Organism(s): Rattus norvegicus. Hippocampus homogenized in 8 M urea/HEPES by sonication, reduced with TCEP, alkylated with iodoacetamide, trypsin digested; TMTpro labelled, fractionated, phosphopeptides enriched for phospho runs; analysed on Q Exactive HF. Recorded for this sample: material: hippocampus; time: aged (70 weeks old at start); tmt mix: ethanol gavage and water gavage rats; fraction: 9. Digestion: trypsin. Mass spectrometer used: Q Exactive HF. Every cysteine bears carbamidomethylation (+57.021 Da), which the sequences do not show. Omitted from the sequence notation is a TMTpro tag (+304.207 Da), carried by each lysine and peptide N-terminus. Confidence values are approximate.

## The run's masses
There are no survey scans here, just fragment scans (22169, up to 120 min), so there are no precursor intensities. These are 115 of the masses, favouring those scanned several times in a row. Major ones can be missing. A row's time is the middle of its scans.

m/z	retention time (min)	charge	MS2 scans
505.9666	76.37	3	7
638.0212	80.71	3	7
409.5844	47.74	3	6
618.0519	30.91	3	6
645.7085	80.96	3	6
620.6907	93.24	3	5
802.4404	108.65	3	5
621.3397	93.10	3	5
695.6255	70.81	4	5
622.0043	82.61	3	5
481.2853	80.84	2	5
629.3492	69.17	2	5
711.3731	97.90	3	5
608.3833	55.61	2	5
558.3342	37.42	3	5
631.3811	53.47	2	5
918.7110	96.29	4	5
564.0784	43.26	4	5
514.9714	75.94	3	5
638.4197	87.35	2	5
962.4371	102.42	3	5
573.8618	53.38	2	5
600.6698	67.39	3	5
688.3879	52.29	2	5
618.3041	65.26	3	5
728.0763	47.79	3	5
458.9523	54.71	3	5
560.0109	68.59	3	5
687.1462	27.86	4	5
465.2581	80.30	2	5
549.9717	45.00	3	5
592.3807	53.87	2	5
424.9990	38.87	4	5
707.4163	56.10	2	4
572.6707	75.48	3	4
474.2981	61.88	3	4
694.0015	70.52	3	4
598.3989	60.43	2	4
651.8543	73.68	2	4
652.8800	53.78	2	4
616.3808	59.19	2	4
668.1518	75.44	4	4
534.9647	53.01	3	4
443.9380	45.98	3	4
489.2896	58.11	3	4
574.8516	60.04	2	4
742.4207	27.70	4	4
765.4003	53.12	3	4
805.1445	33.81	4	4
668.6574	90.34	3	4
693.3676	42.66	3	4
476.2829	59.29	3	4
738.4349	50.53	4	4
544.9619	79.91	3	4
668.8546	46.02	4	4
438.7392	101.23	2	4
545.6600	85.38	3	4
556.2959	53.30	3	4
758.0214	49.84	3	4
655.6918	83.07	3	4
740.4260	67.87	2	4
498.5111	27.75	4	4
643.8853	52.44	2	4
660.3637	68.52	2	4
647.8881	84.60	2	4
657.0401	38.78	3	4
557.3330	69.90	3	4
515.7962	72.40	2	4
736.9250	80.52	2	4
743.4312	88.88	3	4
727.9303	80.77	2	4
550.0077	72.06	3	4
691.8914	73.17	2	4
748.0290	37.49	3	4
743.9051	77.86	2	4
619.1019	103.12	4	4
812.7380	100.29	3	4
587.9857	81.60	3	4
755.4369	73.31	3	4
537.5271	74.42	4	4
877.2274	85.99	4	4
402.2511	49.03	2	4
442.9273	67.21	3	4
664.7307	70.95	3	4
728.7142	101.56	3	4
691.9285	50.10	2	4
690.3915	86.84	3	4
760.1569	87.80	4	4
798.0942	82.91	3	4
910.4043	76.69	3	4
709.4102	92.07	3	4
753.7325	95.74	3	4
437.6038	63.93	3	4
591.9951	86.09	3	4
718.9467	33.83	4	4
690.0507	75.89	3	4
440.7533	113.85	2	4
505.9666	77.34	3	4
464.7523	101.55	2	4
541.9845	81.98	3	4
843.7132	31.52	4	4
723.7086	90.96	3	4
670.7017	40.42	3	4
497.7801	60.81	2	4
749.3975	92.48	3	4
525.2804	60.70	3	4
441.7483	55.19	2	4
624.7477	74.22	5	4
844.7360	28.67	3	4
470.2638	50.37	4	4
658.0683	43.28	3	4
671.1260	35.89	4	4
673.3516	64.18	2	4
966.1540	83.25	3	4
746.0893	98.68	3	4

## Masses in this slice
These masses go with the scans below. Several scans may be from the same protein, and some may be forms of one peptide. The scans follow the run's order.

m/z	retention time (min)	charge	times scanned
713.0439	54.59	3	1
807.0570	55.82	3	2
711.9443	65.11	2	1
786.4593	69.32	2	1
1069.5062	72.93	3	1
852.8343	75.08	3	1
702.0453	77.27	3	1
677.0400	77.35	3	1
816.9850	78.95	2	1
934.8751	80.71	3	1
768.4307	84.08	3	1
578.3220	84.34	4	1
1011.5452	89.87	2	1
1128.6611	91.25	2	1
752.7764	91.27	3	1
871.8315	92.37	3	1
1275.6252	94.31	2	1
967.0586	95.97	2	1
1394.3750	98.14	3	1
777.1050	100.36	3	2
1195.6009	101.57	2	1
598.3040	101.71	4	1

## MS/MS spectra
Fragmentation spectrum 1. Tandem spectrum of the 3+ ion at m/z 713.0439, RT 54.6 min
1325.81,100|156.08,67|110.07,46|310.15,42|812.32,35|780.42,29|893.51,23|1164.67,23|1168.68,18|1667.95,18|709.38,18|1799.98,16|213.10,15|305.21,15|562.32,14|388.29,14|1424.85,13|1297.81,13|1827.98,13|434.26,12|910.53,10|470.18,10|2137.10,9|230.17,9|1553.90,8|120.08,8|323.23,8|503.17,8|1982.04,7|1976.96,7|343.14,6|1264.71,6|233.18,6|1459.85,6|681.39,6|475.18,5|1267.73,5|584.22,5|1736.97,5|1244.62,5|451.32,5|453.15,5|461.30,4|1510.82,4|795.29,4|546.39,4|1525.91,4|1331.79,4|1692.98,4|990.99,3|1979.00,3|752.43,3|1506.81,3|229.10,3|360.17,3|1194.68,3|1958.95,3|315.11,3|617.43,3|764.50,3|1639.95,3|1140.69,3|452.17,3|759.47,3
First choice: EQFALKPMNCPGH [secure]
Fragment assignments:
m/z 1325.81: b6
m/z 156.08: y1
m/z 110.07: imm H
m/z 310.15: y3
m/z 812.32: y7
m/z 780.42: b4
m/z 893.51: b5
m/z 1667.95: b9
m/z 709.38: b3
m/z 1799.98: a10
m/z 213.10: y2
m/z 305.21: cleaved tag
m/z 562.32: b2
m/z 1297.81: a6
m/z 1827.98: b10
m/z 434.26: b1
m/z 470.18: y4
m/z 1553.90: b8
m/z 120.08: imm F
m/z 503.17: internal PMNC
m/z 1982.04: b12
m/z 343.14: internal PMN
m/z 681.39: a3
m/z 584.22: y5
m/z 1244.62: y8
m/z 795.29: y7-NH3
m/z 546.39: internal LK
m/z 1525.91: a8
m/z 752.43: a4
m/z 229.10: internal PM
m/z 315.11: internal CPG
m/z 617.43: internal ALK
m/z 764.50: internal FALK
m/z 1639.95: a9
m/z 452.17: y4-H2O

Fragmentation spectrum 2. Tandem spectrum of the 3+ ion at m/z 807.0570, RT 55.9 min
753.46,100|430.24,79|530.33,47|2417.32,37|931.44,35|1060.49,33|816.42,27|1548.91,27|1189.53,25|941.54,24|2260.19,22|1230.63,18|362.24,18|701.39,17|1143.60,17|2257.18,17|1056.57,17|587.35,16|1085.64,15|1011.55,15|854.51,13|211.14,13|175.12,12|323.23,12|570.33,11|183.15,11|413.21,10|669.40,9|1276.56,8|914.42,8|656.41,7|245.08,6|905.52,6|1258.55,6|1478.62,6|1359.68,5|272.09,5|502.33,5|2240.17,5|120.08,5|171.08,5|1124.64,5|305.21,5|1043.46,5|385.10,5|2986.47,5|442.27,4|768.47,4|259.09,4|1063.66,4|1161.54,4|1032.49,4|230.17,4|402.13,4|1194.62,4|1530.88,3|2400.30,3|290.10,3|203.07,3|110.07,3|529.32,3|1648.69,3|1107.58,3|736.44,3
First choice: GPAGNDDEESSDSTPLLPSAR [secure]
Fragment assignments:
m/z 753.46: y7
m/z 430.24: y4
m/z 530.33: b3
m/z 931.44: b7
m/z 1060.49: b8
m/z 816.42: b6
m/z 1189.53: b9
m/z 941.54: y9
m/z 1230.63: y12
m/z 362.24: b1
m/z 701.39: b5
m/z 1143.60: y11
m/z 1056.57: y10
m/z 587.35: b4
m/z 854.51: y8
m/z 211.14: internal PL
m/z 175.12: y1
m/z 183.15: internal PL-CO
m/z 413.21: y4-NH3
m/z 1276.56: b10
m/z 914.42: b7-NH3
m/z 656.41: y6
m/z 245.08: internal DE
m/z 1258.55: b10-H2O
m/z 1478.62: b12
m/z 1359.68: y13
m/z 272.09: internal SSD-H2O
m/z 502.33: a3
m/z 305.21: cleaved tag
m/z 1043.46: b8-NH3
m/z 259.09: internal EE
m/z 1161.54: a9
m/z 1032.49: a8
m/z 402.13: internal GNDD
m/z 290.10: internal SSD
m/z 203.07: internal SD
m/z 1648.69: b14-H2O
m/z 736.44: y7-NH3

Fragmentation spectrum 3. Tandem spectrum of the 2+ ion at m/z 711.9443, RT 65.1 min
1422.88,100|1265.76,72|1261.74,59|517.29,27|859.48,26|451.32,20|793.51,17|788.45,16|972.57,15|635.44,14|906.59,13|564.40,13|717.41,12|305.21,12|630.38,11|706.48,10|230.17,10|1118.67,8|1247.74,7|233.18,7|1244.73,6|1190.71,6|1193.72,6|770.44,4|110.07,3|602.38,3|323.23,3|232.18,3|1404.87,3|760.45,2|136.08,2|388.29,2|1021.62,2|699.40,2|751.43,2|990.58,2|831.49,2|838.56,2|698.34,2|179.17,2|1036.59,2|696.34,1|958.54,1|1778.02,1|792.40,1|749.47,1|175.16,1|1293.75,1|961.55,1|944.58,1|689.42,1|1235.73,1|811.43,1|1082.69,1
First choice: PDLSAALK [secure]
Fragment assignments:
m/z 1422.88: precursor
m/z 517.29: b2
m/z 859.48: b6
m/z 451.32: y1
m/z 793.51: y5
m/z 788.45: b5
m/z 972.57: b7
m/z 635.44: y3
m/z 906.59: y6
m/z 564.40: y2
m/z 717.41: b4
m/z 305.21: cleaved tag
m/z 630.38: b3
m/z 706.48: y4
m/z 770.44: b5-H2O
m/z 602.38: a3
m/z 760.45: a5
m/z 1021.62: y7
m/z 699.40: b4-H2O
m/z 831.49: a6
m/z 944.58: a7
m/z 689.42: a4

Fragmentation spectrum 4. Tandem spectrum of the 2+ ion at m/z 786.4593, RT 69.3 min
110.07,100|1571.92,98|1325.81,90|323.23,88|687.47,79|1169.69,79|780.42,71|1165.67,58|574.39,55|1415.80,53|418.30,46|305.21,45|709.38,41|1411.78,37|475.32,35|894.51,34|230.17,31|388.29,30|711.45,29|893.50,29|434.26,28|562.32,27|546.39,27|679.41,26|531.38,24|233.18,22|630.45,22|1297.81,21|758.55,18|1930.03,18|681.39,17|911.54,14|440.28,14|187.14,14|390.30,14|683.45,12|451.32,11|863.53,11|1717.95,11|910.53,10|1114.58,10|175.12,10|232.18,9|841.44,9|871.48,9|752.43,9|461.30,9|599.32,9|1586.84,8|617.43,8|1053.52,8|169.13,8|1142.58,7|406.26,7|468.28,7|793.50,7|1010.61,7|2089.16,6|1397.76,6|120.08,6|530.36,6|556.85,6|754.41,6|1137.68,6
Relative to scan 1, this peptide measures about 565.21 Da lighter. Recurring here: that scan's b1, b2, b3, b4, b5 and b6. Moved by the same mass: that scan's y8 to 679.41 (y3 here).
First choice: EQFALKPM [secure]
Fragment assignments:
m/z 1571.92: precursor
m/z 1325.81: b6
m/z 780.42: b4
m/z 305.21: cleaved tag
m/z 709.38: b3
m/z 893.50: b5
m/z 434.26: b1
m/z 562.32: b2
m/z 679.41: y3
m/z 1297.81: a6
m/z 681.39: a3
m/z 863.53: y5
m/z 752.43: a4
m/z 617.43: internal ALK
m/z 406.26: a1
m/z 1010.61: y6
m/z 120.08: imm F

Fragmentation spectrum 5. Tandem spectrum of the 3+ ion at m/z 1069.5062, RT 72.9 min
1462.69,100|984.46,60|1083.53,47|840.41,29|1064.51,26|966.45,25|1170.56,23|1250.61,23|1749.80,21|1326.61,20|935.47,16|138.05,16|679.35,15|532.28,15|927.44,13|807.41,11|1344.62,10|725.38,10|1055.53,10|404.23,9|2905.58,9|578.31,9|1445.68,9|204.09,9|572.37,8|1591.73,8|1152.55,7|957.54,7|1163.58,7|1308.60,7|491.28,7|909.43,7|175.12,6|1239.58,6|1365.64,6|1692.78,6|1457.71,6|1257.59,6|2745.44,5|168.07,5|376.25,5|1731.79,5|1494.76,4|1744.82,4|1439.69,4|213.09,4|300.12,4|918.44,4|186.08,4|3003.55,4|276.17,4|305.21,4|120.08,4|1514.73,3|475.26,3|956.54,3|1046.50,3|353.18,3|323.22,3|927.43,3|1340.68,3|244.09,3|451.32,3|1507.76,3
First choice: GESFDSGVSSSIGTEPDSVEQQFGAGATR [secure]
Fragment assignments:
m/z 1462.69: y14
m/z 984.46: b7
m/z 1083.53: b8
m/z 840.41: b5
m/z 1064.51: y10
m/z 966.45: b7-H2O
m/z 1170.56: b9
m/z 1250.61: y12
m/z 1749.80: y17
m/z 1326.61: b11-H2O
m/z 935.47: y9
m/z 679.35: y7
m/z 532.28: y6
m/z 927.44: b6
m/z 807.41: y8
m/z 1344.62: b11
m/z 725.38: b4
m/z 1055.53: a8
m/z 404.23: y4
m/z 578.31: b3
m/z 1445.68: y14-NH3
m/z 1591.73: y15
m/z 1152.55: b9-H2O
m/z 1163.58: y11
m/z 491.28: b2
m/z 909.43: b6-H2O
m/z 175.12: y1
m/z 1239.58: b10-H2O
m/z 1365.64: y13
m/z 1692.78: y16
m/z 1457.71: b12
m/z 1257.59: b10
m/z 1731.79: y17-H2O
m/z 1744.82: b15
m/z 1439.69: b12-H2O
m/z 213.09: internal PD
m/z 300.12: internal PDS
m/z 918.44: y9-NH3
m/z 276.17: y2
m/z 305.21: cleaved tag
m/z 120.08: imm F
m/z 1514.73: b13
m/z 475.26: y5
m/z 1046.50: y10-H2O

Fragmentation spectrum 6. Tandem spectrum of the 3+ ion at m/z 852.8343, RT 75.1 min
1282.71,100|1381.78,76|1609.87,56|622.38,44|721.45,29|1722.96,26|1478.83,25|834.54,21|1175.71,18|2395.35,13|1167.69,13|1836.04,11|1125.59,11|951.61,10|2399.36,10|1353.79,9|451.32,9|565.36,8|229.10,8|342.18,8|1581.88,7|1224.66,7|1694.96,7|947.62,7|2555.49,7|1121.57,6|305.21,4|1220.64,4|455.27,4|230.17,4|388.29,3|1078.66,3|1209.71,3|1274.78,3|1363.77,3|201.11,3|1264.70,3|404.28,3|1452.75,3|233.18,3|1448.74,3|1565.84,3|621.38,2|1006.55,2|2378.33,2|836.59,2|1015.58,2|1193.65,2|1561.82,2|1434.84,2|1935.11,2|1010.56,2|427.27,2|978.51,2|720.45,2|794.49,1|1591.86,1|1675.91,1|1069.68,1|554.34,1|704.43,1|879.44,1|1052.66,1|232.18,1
First choice: VKDTDDVPMILVGNK [secure]
Fragment assignments:
m/z 1282.71: b6
m/z 1381.78: b7
m/z 1609.87: b9
m/z 622.38: y3
m/z 721.45: y4
m/z 1722.96: b10
m/z 1478.83: b8
m/z 834.54: y5
m/z 1175.71: y8
m/z 1167.69: b5
m/z 1836.04: b11
m/z 951.61: b3
m/z 1353.79: a7
m/z 451.32: y1
m/z 565.36: y2
m/z 229.10: internal PM
m/z 342.18: internal PMI
m/z 1581.88: a9
m/z 1694.96: a10
m/z 947.62: y6
m/z 305.21: cleaved tag
m/z 455.27: internal PMIL
m/z 1078.66: y7
m/z 1274.78: y9
m/z 1363.77: b7-H2O
m/z 201.11: internal PM-CO
m/z 1264.70: b6-H2O
m/z 404.28: b1
m/z 836.59: b2
m/z 1935.11: b12
m/z 1591.86: b9-H2O
m/z 554.34: internal PMILV
m/z 704.43: y4-NH3
m/z 1052.66: b4

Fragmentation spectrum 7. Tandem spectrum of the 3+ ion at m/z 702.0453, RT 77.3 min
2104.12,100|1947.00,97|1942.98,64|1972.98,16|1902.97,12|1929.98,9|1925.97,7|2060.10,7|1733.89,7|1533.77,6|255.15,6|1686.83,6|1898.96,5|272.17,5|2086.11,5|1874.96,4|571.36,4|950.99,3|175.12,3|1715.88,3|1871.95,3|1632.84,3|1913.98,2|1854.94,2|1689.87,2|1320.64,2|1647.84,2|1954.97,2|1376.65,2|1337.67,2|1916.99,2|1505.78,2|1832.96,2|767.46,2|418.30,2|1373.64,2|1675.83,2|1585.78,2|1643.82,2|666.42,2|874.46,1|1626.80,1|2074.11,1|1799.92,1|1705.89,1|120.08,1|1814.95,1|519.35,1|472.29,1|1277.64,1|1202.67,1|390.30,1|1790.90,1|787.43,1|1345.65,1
First choice: no reliable match

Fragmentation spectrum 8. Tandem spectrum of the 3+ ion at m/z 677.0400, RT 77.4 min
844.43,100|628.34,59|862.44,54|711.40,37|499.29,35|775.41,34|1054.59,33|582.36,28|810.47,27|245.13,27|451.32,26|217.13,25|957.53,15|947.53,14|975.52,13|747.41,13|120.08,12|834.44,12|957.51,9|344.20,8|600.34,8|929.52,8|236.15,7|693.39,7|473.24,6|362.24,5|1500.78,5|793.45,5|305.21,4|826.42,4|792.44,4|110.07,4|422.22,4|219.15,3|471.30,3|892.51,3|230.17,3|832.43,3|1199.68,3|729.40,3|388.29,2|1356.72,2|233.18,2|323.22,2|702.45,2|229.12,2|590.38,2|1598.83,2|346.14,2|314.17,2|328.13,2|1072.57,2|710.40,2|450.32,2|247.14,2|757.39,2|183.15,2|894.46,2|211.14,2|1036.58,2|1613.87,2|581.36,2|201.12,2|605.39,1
First choice: GHEFSIPFVEMK [secure]
Fragment assignments:
m/z 844.43: b5-H2O
m/z 628.34: b3
m/z 862.44: b5
m/z 711.40: y3
m/z 499.29: b2
m/z 775.41: b4
m/z 1054.59: y6
m/z 582.36: y2
m/z 810.47: y4
m/z 245.13: internal PF
m/z 451.32: y1
m/z 217.13: internal PF-CO
m/z 947.53: a6
m/z 975.52: b6
m/z 747.41: a4
m/z 120.08: imm F
m/z 834.44: y11^2
m/z 957.51: b6-H2O
m/z 344.20: internal PFV
m/z 600.34: a3
m/z 693.39: y3-H2O
m/z 473.24: internal PFVE
m/z 362.24: b1
m/z 793.45: y4-NH3
m/z 305.21: cleaved tag
m/z 110.07: imm H
m/z 219.15: internal FV-CO
m/z 471.30: a2
m/z 229.12: internal VE
m/z 1072.57: b7
m/z 247.14: internal FV
m/z 757.39: b4-H2O
m/z 183.15: internal IP-CO
m/z 211.14: internal IP
m/z 1036.58: y6-H2O
m/z 201.12: internal SI

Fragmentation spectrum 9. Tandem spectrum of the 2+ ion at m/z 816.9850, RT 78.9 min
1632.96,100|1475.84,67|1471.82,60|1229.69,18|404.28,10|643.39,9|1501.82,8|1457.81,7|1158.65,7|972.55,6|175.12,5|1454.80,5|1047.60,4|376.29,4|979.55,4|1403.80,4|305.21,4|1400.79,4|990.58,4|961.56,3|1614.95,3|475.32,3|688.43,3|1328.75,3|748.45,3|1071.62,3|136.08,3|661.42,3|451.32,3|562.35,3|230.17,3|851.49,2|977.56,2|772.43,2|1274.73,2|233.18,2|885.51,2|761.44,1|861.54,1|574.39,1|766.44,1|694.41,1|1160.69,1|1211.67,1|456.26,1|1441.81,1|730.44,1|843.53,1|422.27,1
First choice: VASVSLEGLNLAR [secure]
Fragment assignments:
m/z 1632.96: precursor
m/z 1229.69: y12
m/z 404.28: b1
m/z 643.39: y6
m/z 1158.65: y11
m/z 972.55: y9
m/z 175.12: y1
m/z 1047.60: b8
m/z 376.29: a1
m/z 305.21: cleaved tag
m/z 990.58: b7
m/z 475.32: b2
m/z 748.45: b5
m/z 1071.62: y10
m/z 661.42: b4
m/z 562.35: b3
m/z 772.43: y7
m/z 1274.73: b10
m/z 885.51: y8
m/z 861.54: b6
m/z 1160.69: b9
m/z 1211.67: y12-H2O
m/z 456.26: y4-NH3
m/z 730.44: b5-H2O
m/z 843.53: b6-H2O

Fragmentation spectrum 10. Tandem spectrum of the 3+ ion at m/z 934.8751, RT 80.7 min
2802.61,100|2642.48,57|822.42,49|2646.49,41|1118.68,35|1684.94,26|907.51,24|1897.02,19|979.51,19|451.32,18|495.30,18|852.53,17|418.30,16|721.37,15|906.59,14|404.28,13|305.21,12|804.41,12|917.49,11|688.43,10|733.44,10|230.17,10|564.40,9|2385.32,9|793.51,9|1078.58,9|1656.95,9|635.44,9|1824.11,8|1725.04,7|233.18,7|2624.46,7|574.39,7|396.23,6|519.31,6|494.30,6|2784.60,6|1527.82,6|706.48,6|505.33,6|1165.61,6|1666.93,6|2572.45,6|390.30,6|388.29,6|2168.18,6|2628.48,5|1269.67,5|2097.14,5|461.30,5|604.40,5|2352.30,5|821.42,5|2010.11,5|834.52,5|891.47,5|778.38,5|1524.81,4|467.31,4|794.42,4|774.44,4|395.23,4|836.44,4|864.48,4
Against scan 3, the neutral mass is about 1379.73 Da heavier. The peaks in common include that scan's y1, y2, y3, y4, y5 and y6. Moved by the same mass: scan 3's b2 to 1897.02 (b12 here), b3 to 2010.11 (b13 here), b4 to 2097.14 (b14 here), b5 to 2168.18 (b15 here), b7 to 2352.30 (b17 here).
First choice: ISVEMDVSSKPDLSAALK [secure]
Fragment assignments:
m/z 2802.61: precursor
m/z 1118.68: y8
m/z 1684.94: b10
m/z 1897.02: b12
m/z 979.51: b6
m/z 451.32: y1
m/z 418.30: b1
m/z 906.59: y6
m/z 305.21: cleaved tag
m/z 733.44: b4
m/z 564.40: y2
m/z 2385.32: y17
m/z 793.51: y5
m/z 1078.58: b7
m/z 1656.95: a10
m/z 635.44: y3
m/z 1824.11: y12
m/z 1725.04: y11
m/z 706.48: y4
m/z 505.33: b2
m/z 1165.61: b8
m/z 1666.93: b10-H2O
m/z 390.30: a1
m/z 2168.18: b15
m/z 2097.14: b14
m/z 604.40: b3
m/z 2352.30: b17
m/z 2010.11: b13
m/z 864.48: b5

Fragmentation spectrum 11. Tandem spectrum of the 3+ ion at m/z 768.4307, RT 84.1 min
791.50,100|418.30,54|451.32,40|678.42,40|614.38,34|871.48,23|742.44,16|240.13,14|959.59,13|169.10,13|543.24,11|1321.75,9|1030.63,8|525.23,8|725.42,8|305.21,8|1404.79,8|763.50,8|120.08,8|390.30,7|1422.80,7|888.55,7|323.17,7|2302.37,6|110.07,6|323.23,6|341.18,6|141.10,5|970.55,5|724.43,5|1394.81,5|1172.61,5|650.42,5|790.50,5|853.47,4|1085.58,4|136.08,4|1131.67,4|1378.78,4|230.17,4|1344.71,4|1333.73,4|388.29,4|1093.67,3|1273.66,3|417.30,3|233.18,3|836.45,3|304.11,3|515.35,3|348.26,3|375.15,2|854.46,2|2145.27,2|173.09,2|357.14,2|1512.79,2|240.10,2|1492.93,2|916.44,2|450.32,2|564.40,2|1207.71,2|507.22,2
First choice: IPYLPAATSDVEQYK [secure]
Fragment assignments:
m/z 791.50: b4
m/z 418.30: b1
m/z 451.32: y1
m/z 678.42: b3
m/z 614.38: y2
m/z 871.48: y4
m/z 742.44: y3
m/z 240.13: internal PAA
m/z 959.59: b6
m/z 169.10: internal PA
m/z 543.24: internal PAATSD
m/z 1030.63: b7
m/z 725.42: y3-NH3
m/z 305.21: cleaved tag
m/z 763.50: a4
m/z 390.30: a1
m/z 888.55: b5
m/z 341.18: internal PAAT
m/z 141.10: internal PA-CO
m/z 970.55: y5
m/z 724.43: y3-H2O
m/z 1172.61: y7
m/z 650.42: a3
m/z 853.47: y4-H2O
m/z 1085.58: y6
m/z 136.08: imm Y
m/z 1131.67: b8
m/z 1344.71: y9
m/z 1333.73: b10
m/z 1273.66: y8
m/z 304.11: internal TSD
m/z 515.35: b2
m/z 375.15: internal ATSD
m/z 854.46: y4-NH3
m/z 173.09: internal AT
m/z 1512.79: y11

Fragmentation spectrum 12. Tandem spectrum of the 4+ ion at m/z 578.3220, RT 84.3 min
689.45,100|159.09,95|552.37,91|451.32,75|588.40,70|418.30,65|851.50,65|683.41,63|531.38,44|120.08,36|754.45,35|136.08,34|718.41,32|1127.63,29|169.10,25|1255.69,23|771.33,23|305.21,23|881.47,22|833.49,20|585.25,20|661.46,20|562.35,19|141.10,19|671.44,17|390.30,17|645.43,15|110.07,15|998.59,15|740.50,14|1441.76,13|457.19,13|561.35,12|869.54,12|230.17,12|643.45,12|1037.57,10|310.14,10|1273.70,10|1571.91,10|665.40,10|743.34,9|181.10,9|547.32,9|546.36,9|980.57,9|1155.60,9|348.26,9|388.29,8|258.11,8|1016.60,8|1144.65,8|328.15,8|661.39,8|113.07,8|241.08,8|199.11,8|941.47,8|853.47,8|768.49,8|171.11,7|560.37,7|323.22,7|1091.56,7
First choice: LLGTPTEEQWPAMTK [secure]
Fragment assignments:
m/z 689.45: b4
m/z 159.09: imm W
m/z 552.37: y2
m/z 451.32: y1
m/z 588.40: b3
m/z 418.30: b1
m/z 851.50: y5
m/z 683.41: y3
m/z 531.38: b2
m/z 754.45: y4
m/z 1127.63: b8-H2O
m/z 169.10: internal PA
m/z 1255.69: b9-H2O
m/z 771.33: internal PTEEQW
m/z 305.21: cleaved tag
m/z 833.49: y5-H2O
m/z 585.25: internal PTEEQ
m/z 661.46: a4
m/z 141.10: internal PA-CO
m/z 671.44: b4-H2O
m/z 390.30: a1
m/z 998.59: b7-H2O
m/z 1441.76: b10-H2O
m/z 457.19: internal PTEE
m/z 869.54: b6-H2O
m/z 1037.57: y6
m/z 310.14: internal PTE-H2O
m/z 1273.70: b9
m/z 665.40: y3-H2O
m/z 181.10: internal TP-H2O
m/z 258.11: internal EQ
m/z 1016.60: b7
m/z 328.15: internal PTE
m/z 199.11: internal TP
m/z 768.49: b5-H2O
m/z 171.11: internal LG

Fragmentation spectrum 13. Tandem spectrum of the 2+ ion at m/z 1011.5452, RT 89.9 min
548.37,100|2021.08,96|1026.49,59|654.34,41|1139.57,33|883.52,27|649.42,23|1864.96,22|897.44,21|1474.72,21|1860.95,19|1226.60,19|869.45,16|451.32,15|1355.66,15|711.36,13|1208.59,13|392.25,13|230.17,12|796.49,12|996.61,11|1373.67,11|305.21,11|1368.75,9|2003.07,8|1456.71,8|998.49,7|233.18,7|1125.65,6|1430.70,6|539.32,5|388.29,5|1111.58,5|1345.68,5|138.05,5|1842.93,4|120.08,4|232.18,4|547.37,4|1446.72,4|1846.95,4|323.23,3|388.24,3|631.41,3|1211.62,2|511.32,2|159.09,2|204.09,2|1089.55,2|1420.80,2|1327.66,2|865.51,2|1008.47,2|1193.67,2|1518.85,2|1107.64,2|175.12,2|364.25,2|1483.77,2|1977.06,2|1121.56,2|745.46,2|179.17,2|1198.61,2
First choice: SFDGWEISFTPK [secure]
Fragment assignments:
m/z 548.37: y2
m/z 1026.49: b6
m/z 654.34: b3
m/z 1139.57: b7
m/z 883.52: y5
m/z 649.42: y3
m/z 897.44: b5
m/z 1474.72: b10
m/z 1226.60: b8
m/z 869.45: a5
m/z 451.32: y1
m/z 1355.66: b9-H2O
m/z 711.36: b4
m/z 1208.59: b8-H2O
m/z 392.25: b1
m/z 796.49: y4
m/z 996.61: y6
m/z 1373.67: b9
m/z 305.21: cleaved tag
m/z 1368.75: y9
m/z 1456.71: b10-H2O
m/z 998.49: a6
m/z 1125.65: y7
m/z 539.32: b2
m/z 1111.58: a7
m/z 1345.68: a9
m/z 120.08: imm F
m/z 1446.72: a10
m/z 631.41: y3-H2O
m/z 511.32: a2
m/z 159.09: imm W
m/z 865.51: y5-H2O
m/z 1008.47: b6-H2O
m/z 1107.64: y7-H2O
m/z 364.25: a1
m/z 1483.77: y10
m/z 1121.56: b7-H2O
m/z 1198.61: a8

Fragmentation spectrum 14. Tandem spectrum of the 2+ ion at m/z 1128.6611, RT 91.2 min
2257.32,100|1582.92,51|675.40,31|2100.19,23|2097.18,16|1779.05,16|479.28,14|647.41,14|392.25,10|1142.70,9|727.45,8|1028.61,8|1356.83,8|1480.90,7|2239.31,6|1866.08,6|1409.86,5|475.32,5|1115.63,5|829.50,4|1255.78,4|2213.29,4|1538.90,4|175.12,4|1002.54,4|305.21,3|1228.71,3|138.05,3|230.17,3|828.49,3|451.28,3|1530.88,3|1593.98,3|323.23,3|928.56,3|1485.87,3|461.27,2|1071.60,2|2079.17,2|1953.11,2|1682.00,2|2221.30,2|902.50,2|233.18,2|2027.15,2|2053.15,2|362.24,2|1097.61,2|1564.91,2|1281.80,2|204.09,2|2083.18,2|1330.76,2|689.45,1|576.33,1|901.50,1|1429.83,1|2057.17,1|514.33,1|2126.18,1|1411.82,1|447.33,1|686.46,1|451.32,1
First choice: SSPVPETILTVTPAATVLR [secure]
Fragment assignments:
m/z 675.40: b4
m/z 479.28: b2
m/z 647.41: a4
m/z 392.25: b1
m/z 727.45: y7
m/z 1028.61: y10
m/z 1115.63: b8
m/z 175.12: y1
m/z 1002.54: b7
m/z 305.21: cleaved tag
m/z 1228.71: b9
m/z 828.49: y8
m/z 451.28: a2
m/z 461.27: b2-H2O
m/z 1097.61: b8-H2O
m/z 576.33: b3
m/z 901.50: b6

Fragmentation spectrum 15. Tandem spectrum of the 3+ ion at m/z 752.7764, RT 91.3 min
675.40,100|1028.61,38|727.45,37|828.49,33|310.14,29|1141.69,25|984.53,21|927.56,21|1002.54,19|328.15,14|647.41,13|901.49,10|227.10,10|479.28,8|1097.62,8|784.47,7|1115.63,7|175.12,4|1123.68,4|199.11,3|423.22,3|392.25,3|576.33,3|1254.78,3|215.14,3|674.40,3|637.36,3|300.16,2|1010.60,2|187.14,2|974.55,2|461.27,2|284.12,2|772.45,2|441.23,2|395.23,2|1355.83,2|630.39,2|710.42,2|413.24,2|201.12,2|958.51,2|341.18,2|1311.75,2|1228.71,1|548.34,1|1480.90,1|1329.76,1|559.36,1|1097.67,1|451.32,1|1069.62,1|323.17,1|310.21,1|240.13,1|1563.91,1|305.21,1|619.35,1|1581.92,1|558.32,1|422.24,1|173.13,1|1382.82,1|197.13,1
Same neutral mass as scan 14, at another charge and at about the same time. Shared peaks include that scan's b6, b7, b8, b9, y1, y7, y8 and y10.
First choice: SSPVPETILTVTPAATVLR [secure]
Fragment assignments:
m/z 675.40: b4
m/z 1028.61: y10
m/z 727.45: y7
m/z 828.49: y8
m/z 310.14: internal PET-H2O
m/z 1141.69: y11
m/z 984.53: b7-H2O
m/z 927.56: y9
m/z 1002.54: b7
m/z 328.15: internal PET
m/z 647.41: a4
m/z 901.49: b6
m/z 227.10: internal PE
m/z 479.28: b2
m/z 1097.62: b8-H2O
m/z 1115.63: b8
m/z 175.12: y1
m/z 1123.68: y11-H2O
m/z 199.11: internal TP
m/z 423.22: internal PVPE
m/z 392.25: b1
m/z 576.33: b3
m/z 1254.78: y12
m/z 215.14: internal TI
m/z 637.36: internal PVPETI
m/z 1010.60: y10-H2O
m/z 187.14: internal TI-CO
m/z 974.55: a7
m/z 461.27: b2-H2O
m/z 772.45: b5
m/z 441.23: internal PETI
m/z 1355.83: y13
m/z 630.39: y6
m/z 710.42: y7-NH3
m/z 201.12: internal TV
m/z 341.18: internal TPAA
m/z 1311.75: b10-H2O
m/z 1228.71: b9
m/z 548.34: a3
m/z 1329.76: b10
m/z 559.36: y5
m/z 240.13: internal PAA
m/z 1563.91: y15-H2O
m/z 305.21: cleaved tag
m/z 1581.92: y15
m/z 558.32: b3-H2O
m/z 173.13: internal TV-CO
m/z 197.13: internal PV

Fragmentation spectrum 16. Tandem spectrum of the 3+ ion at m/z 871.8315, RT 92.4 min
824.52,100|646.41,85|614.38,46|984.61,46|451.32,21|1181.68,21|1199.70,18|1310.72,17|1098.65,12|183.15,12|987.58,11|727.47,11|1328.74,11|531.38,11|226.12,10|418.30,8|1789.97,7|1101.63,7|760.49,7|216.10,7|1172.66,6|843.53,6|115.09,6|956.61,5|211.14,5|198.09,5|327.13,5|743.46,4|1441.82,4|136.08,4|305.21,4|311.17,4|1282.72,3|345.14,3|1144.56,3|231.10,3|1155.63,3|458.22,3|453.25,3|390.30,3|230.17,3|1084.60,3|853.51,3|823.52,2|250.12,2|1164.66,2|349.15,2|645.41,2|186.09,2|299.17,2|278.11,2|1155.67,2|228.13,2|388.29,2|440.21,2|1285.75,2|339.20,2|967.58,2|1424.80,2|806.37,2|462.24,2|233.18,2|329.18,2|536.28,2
First choice: LLDPQINTEIANYPIYK [secure]
Fragment assignments:
m/z 824.52: y4
m/z 646.41: b3
m/z 614.38: y2
m/z 984.61: b6
m/z 451.32: y1
m/z 1181.68: b8-H2O
m/z 1199.70: b8
m/z 1310.72: b9-H2O
m/z 1098.65: b7
m/z 183.15: internal PI-CO
m/z 987.58: y5
m/z 727.47: y3
m/z 1328.74: b9
m/z 531.38: b2
m/z 226.12: internal PQ
m/z 418.30: b1
m/z 1789.97: b13
m/z 1101.63: y6
m/z 216.10: internal NT
m/z 1172.66: y7
m/z 956.61: a6
m/z 211.14: internal PI
m/z 198.09: internal NT-H2O
m/z 327.13: internal NTE-H2O
m/z 743.46: b4
m/z 1441.82: b10
m/z 136.08: imm Y
m/z 305.21: cleaved tag
m/z 311.17: internal INT-H2O
m/z 345.14: internal NTE
m/z 231.10: internal TE
m/z 1155.63: y7-NH3
m/z 458.22: internal INTE
m/z 453.25: internal PQIN
m/z 390.30: a1
m/z 1084.60: y6-NH3
m/z 853.51: b5-H2O
m/z 250.12: internal NY-CO
m/z 349.15: internal ANY
m/z 186.09: internal AN
m/z 299.17: internal IAN
m/z 278.11: internal NY
m/z 228.13: internal IN
m/z 1285.75: y8
m/z 339.20: internal PQI
m/z 967.58: b6-NH3
m/z 1424.80: b10-NH3
m/z 462.24: internal IANY
m/z 329.18: internal INT

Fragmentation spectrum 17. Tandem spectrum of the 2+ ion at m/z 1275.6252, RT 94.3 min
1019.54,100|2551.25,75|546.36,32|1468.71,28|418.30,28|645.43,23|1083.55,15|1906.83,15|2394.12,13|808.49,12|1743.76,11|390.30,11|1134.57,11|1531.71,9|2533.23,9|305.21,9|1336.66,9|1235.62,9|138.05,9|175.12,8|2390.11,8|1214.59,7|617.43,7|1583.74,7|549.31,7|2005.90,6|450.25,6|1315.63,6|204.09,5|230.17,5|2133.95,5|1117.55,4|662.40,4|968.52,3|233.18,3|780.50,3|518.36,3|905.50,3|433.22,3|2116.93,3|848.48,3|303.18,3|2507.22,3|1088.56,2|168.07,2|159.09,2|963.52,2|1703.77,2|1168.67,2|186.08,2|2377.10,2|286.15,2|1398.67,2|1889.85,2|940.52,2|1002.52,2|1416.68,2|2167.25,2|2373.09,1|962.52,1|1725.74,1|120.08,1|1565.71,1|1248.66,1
First choice: LQVYCDMTTDGGGWIVFQR [secure]
Fragment assignments:
m/z 1019.54: y9
m/z 546.36: b2
m/z 418.30: b1
m/z 645.43: b3
m/z 1083.55: b6
m/z 808.49: b4
m/z 390.30: a1
m/z 1134.57: y10
m/z 1531.71: b10
m/z 305.21: cleaved tag
m/z 1336.66: y12
m/z 1235.62: y11
m/z 175.12: y1
m/z 1214.59: b7
m/z 617.43: a3
m/z 549.31: y4
m/z 450.25: y3
m/z 1315.63: b8
m/z 662.40: y5
m/z 968.52: b5
m/z 780.50: a4
m/z 518.36: a2
m/z 905.50: y7
m/z 433.22: y3-NH3
m/z 848.48: y6
m/z 303.18: y2
m/z 159.09: imm W
m/z 286.15: y2-NH3
m/z 1398.67: b9-H2O
m/z 940.52: a5
m/z 1002.52: y9-NH3
m/z 1416.68: b9
m/z 962.52: y8
m/z 1725.74: y15-NH3
m/z 120.08: imm F
m/z 1565.71: y14-NH3

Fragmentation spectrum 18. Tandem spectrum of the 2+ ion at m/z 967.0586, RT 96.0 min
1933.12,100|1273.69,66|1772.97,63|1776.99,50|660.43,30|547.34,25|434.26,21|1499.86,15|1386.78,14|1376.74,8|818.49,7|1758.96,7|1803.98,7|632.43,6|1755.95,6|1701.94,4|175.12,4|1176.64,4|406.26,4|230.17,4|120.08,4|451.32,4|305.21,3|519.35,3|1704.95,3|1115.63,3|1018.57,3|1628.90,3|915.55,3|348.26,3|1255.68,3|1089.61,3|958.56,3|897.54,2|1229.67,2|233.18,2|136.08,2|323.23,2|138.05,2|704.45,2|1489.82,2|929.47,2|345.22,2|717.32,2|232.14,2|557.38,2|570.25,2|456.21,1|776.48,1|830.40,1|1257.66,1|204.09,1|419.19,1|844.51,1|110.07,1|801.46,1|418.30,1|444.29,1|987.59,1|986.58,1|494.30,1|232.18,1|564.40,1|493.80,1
First choice: ELLPSAAENFLVLGR [secure]
Fragment assignments:
m/z 1933.12: precursor
m/z 1273.69: y12
m/z 660.43: b3
m/z 547.34: b2
m/z 434.26: b1
m/z 1499.86: y14
m/z 1386.78: y13
m/z 1376.74: b10
m/z 818.49: y7
m/z 632.43: a3
m/z 175.12: y1
m/z 1176.64: y11
m/z 406.26: a1
m/z 120.08: imm F
m/z 305.21: cleaved tag
m/z 519.35: a2
m/z 1115.63: b8
m/z 1018.57: y9
m/z 915.55: b6
m/z 1255.68: y12-H2O
m/z 1089.61: y10
m/z 897.54: b6-H2O
m/z 1229.67: b9
m/z 704.45: y6
m/z 1489.82: b11
m/z 345.22: y3
m/z 232.14: y2
m/z 557.38: y5
m/z 570.25: internal PSAAEN
m/z 456.21: internal PSAAE
m/z 844.51: b5
m/z 801.46: y7-NH3
m/z 444.29: y4
m/z 987.59: b7 M+1
m/z 986.58: b7

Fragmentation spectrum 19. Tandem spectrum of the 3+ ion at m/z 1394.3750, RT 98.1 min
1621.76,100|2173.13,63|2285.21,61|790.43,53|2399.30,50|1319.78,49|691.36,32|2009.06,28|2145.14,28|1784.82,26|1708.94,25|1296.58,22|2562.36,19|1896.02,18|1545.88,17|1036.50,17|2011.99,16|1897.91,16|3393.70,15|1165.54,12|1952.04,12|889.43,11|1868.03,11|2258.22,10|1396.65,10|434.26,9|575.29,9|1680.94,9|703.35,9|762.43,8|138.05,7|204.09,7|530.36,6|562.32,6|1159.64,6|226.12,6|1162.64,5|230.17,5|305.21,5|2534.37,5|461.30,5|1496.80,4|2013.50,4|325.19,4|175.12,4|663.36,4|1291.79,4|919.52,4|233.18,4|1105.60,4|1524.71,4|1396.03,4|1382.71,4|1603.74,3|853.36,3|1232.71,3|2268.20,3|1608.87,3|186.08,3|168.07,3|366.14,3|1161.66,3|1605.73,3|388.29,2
First choice: EQEVPKPEYWGGYILYPQVMEFWQGQTNR [secure]
Fragment assignments:
m/z 2285.21: b14
m/z 790.43: b4
m/z 1319.78: b6
m/z 691.36: b3
m/z 2009.06: b12
m/z 1708.94: b9
m/z 1296.58: y10
m/z 1545.88: b8
m/z 1036.50: y8
m/z 1165.54: y9
m/z 1952.04: b11
m/z 889.43: y7
m/z 434.26: b1
m/z 575.29: y5
m/z 1680.94: a9
m/z 703.35: y6
m/z 762.43: a4
m/z 530.36: internal PK
m/z 562.32: b2
m/z 226.12: internal PQ
m/z 305.21: cleaved tag
m/z 325.19: internal PQV
m/z 175.12: y1
m/z 663.36: a3
m/z 1291.79: a6
m/z 919.52: internal PKPEY
m/z 1105.60: internal PKPEYW
m/z 1603.74: y13-NH3
m/z 2268.20: b14-NH3

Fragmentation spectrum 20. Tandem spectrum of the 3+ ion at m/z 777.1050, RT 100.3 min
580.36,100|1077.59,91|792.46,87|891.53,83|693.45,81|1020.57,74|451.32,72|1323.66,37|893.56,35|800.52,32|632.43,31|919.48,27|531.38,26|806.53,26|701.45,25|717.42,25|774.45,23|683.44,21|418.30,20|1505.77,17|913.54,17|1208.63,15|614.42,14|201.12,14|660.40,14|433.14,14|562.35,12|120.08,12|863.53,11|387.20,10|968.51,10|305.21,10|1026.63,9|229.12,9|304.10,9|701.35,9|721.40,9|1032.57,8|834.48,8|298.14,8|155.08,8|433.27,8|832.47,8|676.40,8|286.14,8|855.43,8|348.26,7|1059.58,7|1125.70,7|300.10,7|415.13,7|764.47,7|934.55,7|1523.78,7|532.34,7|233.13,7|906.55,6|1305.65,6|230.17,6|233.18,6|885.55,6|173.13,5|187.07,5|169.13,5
First choice: LLTCVEGMDLSLLEK [secure]
Fragment assignments:
m/z 580.36: y2
m/z 1077.59: b7
m/z 792.46: b4
m/z 891.53: b5
m/z 693.45: y3
m/z 1020.57: b6
m/z 451.32: y1
m/z 1323.66: b9
m/z 893.56: y5
m/z 632.43: b3
m/z 531.38: b2
m/z 806.53: y4
m/z 774.45: b4-H2O
m/z 418.30: b1
m/z 1505.77: b11-H2O
m/z 1208.63: b8
m/z 614.42: b3-H2O
m/z 201.12: internal LS
m/z 433.14: internal EGMD
m/z 562.35: y2-H2O
m/z 863.53: a5
m/z 305.21: cleaved tag
m/z 229.12: internal VE
m/z 304.10: internal GMD
m/z 286.14: internal VEG
m/z 1059.58: b7-H2O
m/z 764.47: a4
m/z 1523.78: b11
m/z 1305.65: b9-H2O
m/z 173.13: internal LS-CO
m/z 187.07: internal EG

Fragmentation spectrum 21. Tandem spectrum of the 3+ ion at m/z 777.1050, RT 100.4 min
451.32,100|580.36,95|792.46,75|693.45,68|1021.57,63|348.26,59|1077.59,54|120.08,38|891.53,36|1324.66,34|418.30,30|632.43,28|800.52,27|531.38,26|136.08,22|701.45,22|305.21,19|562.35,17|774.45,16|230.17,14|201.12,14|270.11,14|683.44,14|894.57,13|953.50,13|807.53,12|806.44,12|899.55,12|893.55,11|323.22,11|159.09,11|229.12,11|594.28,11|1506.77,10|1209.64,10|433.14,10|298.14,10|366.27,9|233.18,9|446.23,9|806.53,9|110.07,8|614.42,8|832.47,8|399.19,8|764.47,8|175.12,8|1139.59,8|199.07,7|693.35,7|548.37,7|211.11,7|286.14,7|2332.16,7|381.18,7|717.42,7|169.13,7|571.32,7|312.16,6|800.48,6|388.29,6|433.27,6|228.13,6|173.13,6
Same precursor as scan 20 and at about the same time. Shared peaks include scan 20's b3, b4, b5, b7, y1, y2, y3 and y4.
First choice: LLTCVEGMDLSLLEK [secure]
Fragment assignments:
m/z 451.32: y1
m/z 580.36: y2
m/z 792.46: b4
m/z 693.45: y3
m/z 1077.59: b7
m/z 891.53: b5
m/z 418.30: b1
m/z 632.43: b3
m/z 531.38: b2
m/z 305.21: cleaved tag
m/z 562.35: y2-H2O
m/z 774.45: b4-H2O
m/z 201.12: internal LS
m/z 229.12: internal VE
m/z 433.14: internal EGMD
m/z 806.53: y4
m/z 614.42: b3-H2O
m/z 764.47: a4
m/z 211.11: internal VE-H2O
m/z 286.14: internal VEG
m/z 173.13: internal LS-CO

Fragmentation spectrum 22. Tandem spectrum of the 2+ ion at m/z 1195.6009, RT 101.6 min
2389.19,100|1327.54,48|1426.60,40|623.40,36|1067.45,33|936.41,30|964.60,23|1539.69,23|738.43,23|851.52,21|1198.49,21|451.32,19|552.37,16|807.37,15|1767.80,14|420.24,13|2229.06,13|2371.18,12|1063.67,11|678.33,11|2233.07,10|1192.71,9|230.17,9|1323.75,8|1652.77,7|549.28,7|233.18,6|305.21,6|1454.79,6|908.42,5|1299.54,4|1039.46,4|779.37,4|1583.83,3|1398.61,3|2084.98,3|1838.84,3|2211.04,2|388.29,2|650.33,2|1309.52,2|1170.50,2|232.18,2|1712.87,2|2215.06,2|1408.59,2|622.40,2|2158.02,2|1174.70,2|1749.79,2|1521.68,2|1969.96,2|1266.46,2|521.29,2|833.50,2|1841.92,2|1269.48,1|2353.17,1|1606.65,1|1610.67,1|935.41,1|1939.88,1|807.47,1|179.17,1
First choice: DEEEEMMEVLLDATK [secure]
Fragment assignments:
m/z 1327.54: b8
m/z 1426.60: b9
m/z 623.40: y3
m/z 1067.45: b6
m/z 936.41: b5
m/z 964.60: y6
m/z 1539.69: b10
m/z 738.43: y4
m/z 851.52: y5
m/z 1198.49: b7
m/z 451.32: y1
m/z 552.37: y2
m/z 807.37: b4
m/z 1767.80: b12
m/z 420.24: b1
m/z 1063.67: y7
m/z 678.33: b3
m/z 1192.71: y8
m/z 1323.75: y9
m/z 1652.77: b11
m/z 549.28: b2
m/z 305.21: cleaved tag
m/z 1454.79: y10
m/z 908.42: a5
m/z 1299.54: a8
m/z 1039.46: a6
m/z 779.37: a4
m/z 1583.83: y11
m/z 1398.61: a9
m/z 1838.84: b13
m/z 650.33: a3
m/z 1309.52: b8-H2O
m/z 1170.50: a7
m/z 1712.87: y12
m/z 1408.59: b9-H2O
m/z 1174.70: y8-H2O
m/z 1749.79: b12-H2O
m/z 1521.68: b10-H2O
m/z 521.29: a2
m/z 833.50: y5-H2O
m/z 1841.92: y13
m/z 1939.88: b14

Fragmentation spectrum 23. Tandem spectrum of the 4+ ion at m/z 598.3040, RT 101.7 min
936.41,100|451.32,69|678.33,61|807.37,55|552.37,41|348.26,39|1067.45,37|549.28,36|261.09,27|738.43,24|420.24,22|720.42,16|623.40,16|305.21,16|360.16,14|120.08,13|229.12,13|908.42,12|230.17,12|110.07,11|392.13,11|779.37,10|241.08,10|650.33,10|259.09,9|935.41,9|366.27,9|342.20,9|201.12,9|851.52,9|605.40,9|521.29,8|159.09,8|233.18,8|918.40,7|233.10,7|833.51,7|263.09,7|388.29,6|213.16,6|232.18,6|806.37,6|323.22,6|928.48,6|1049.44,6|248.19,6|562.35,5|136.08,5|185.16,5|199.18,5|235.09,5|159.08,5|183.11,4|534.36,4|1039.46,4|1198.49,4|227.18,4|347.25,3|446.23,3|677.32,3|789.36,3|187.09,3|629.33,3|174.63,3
Same neutral mass as scan 22, in a different charge state and at about the same time. Shared peaks include that scan's b5, b6, b7, y1, y2, y3, y4 and y5.
First choice: DEEEEMMEVLLDATK [secure]
Fragment assignments:
m/z 936.41: b5
m/z 451.32: y1
m/z 678.33: b3
m/z 807.37: b4
m/z 552.37: y2
m/z 1067.45: b6
m/z 549.28: b2
m/z 261.09: internal EM
m/z 738.43: y4
m/z 420.24: b1
m/z 720.42: y4-H2O
m/z 623.40: y3
m/z 305.21: cleaved tag
m/z 360.16: internal MEV
m/z 229.12: internal EV
m/z 908.42: a5
m/z 392.13: internal EMM
m/z 779.37: a4
m/z 241.08: internal EE-H2O
m/z 650.33: a3
m/z 259.09: internal EE
m/z 342.20: internal EVL
m/z 201.12: internal EV-CO
m/z 851.52: y5
m/z 605.40: y3-H2O
m/z 521.29: a2
m/z 918.40: b5-H2O
m/z 233.10: internal EM-CO
m/z 833.51: y5-H2O
m/z 263.09: internal MM
m/z 213.16: internal VL
m/z 1049.44: b6-H2O
m/z 185.16: internal VL-CO
m/z 199.18: internal LL-CO
m/z 235.09: internal MM-CO
m/z 534.36: y2-H2O
m/z 1039.46: a6
m/z 1198.49: b7
m/z 227.18: internal LL
m/z 789.36: b4-H2O

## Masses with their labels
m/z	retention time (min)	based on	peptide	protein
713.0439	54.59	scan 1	EQFALKPMNCPGH	Tars1
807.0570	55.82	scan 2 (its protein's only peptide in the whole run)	GPAGNDDEESSDSTPLLPSAR	Slc17a5 (rests on one peptide)
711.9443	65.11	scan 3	PDLSAALK	Nefl
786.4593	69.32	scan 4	EQFALKPM	Tars1
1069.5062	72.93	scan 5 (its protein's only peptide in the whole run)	GESFDSGVSSSIGTEPDSVEQQFGAGATR	Zbtb20 (rests on one peptide)
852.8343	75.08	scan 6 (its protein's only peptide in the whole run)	VKDTDDVPMILVGNK	Rap1b (rests on one peptide)
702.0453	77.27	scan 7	unassigned	-
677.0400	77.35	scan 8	GHEFSIPFVEMK	Tnr
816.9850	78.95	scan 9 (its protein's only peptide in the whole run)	VASVSLEGLNLAR	Ppfia2 (rests on one peptide)
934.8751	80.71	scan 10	ISVEMDVSSKPDLSAALK	Nefl
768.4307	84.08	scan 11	IPYLPAATSDVEQYK	Elfn1
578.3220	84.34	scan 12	LLGTPTEEQWPAMTK	Cdk5
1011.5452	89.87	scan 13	SFDGWEISFTPK	Tnr
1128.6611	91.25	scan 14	SSPVPETILTVTPAATVLR	Elfn1
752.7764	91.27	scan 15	SSPVPETILTVTPAATVLR	Elfn1
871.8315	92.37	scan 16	LLDPQINTEIANYPIYK	Rabgap1
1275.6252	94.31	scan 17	LQVYCDMTTDGGGWIVFQR	Tnr
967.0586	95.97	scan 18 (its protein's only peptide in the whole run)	ELLPSAAENFLVLGR	Iqcb1 (rests on one peptide)
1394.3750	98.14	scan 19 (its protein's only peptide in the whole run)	EQEVPKPEYWGGYILYPQVMEFWQGQTNR	Pnpo (rests on one peptide)
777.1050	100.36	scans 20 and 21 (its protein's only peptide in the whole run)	LLTCVEGMDLSLLEK	Ten1 (rests on one peptide)
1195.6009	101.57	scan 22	DEEEEMMEVLLDATK	Tnr
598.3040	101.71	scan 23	DEEEEMMEVLLDATK	Tnr

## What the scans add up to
- Scans 1 and 4: 2 peptides of Threonine--tRNA ligase 1, cytoplasmic (Tars1, Q5XHY5). These scans cover residues 376-388 of its 695 residues.
- Scans 3 and 10: 2 peptides of Neurofilament light polypeptide (Nefl, P19527). These scans cover residues 243-260 of its 542 residues.
- Scans 8, 13, 17, 22 and 23: 4 peptides of Tenascin-R (Tnr, Q05546). These scans cover residues 440-451, 811-825, 1162-1180 and 1326-1337 of its 1356 residues.
- Scans 11, 14 and 15: 2 peptides of Extracellular leucine-rich repeat and fibronectin type III domain containing 1 (Elfn1, D3ZZ44). These scans cover residues 496-510 and 675-693 of its 829 residues.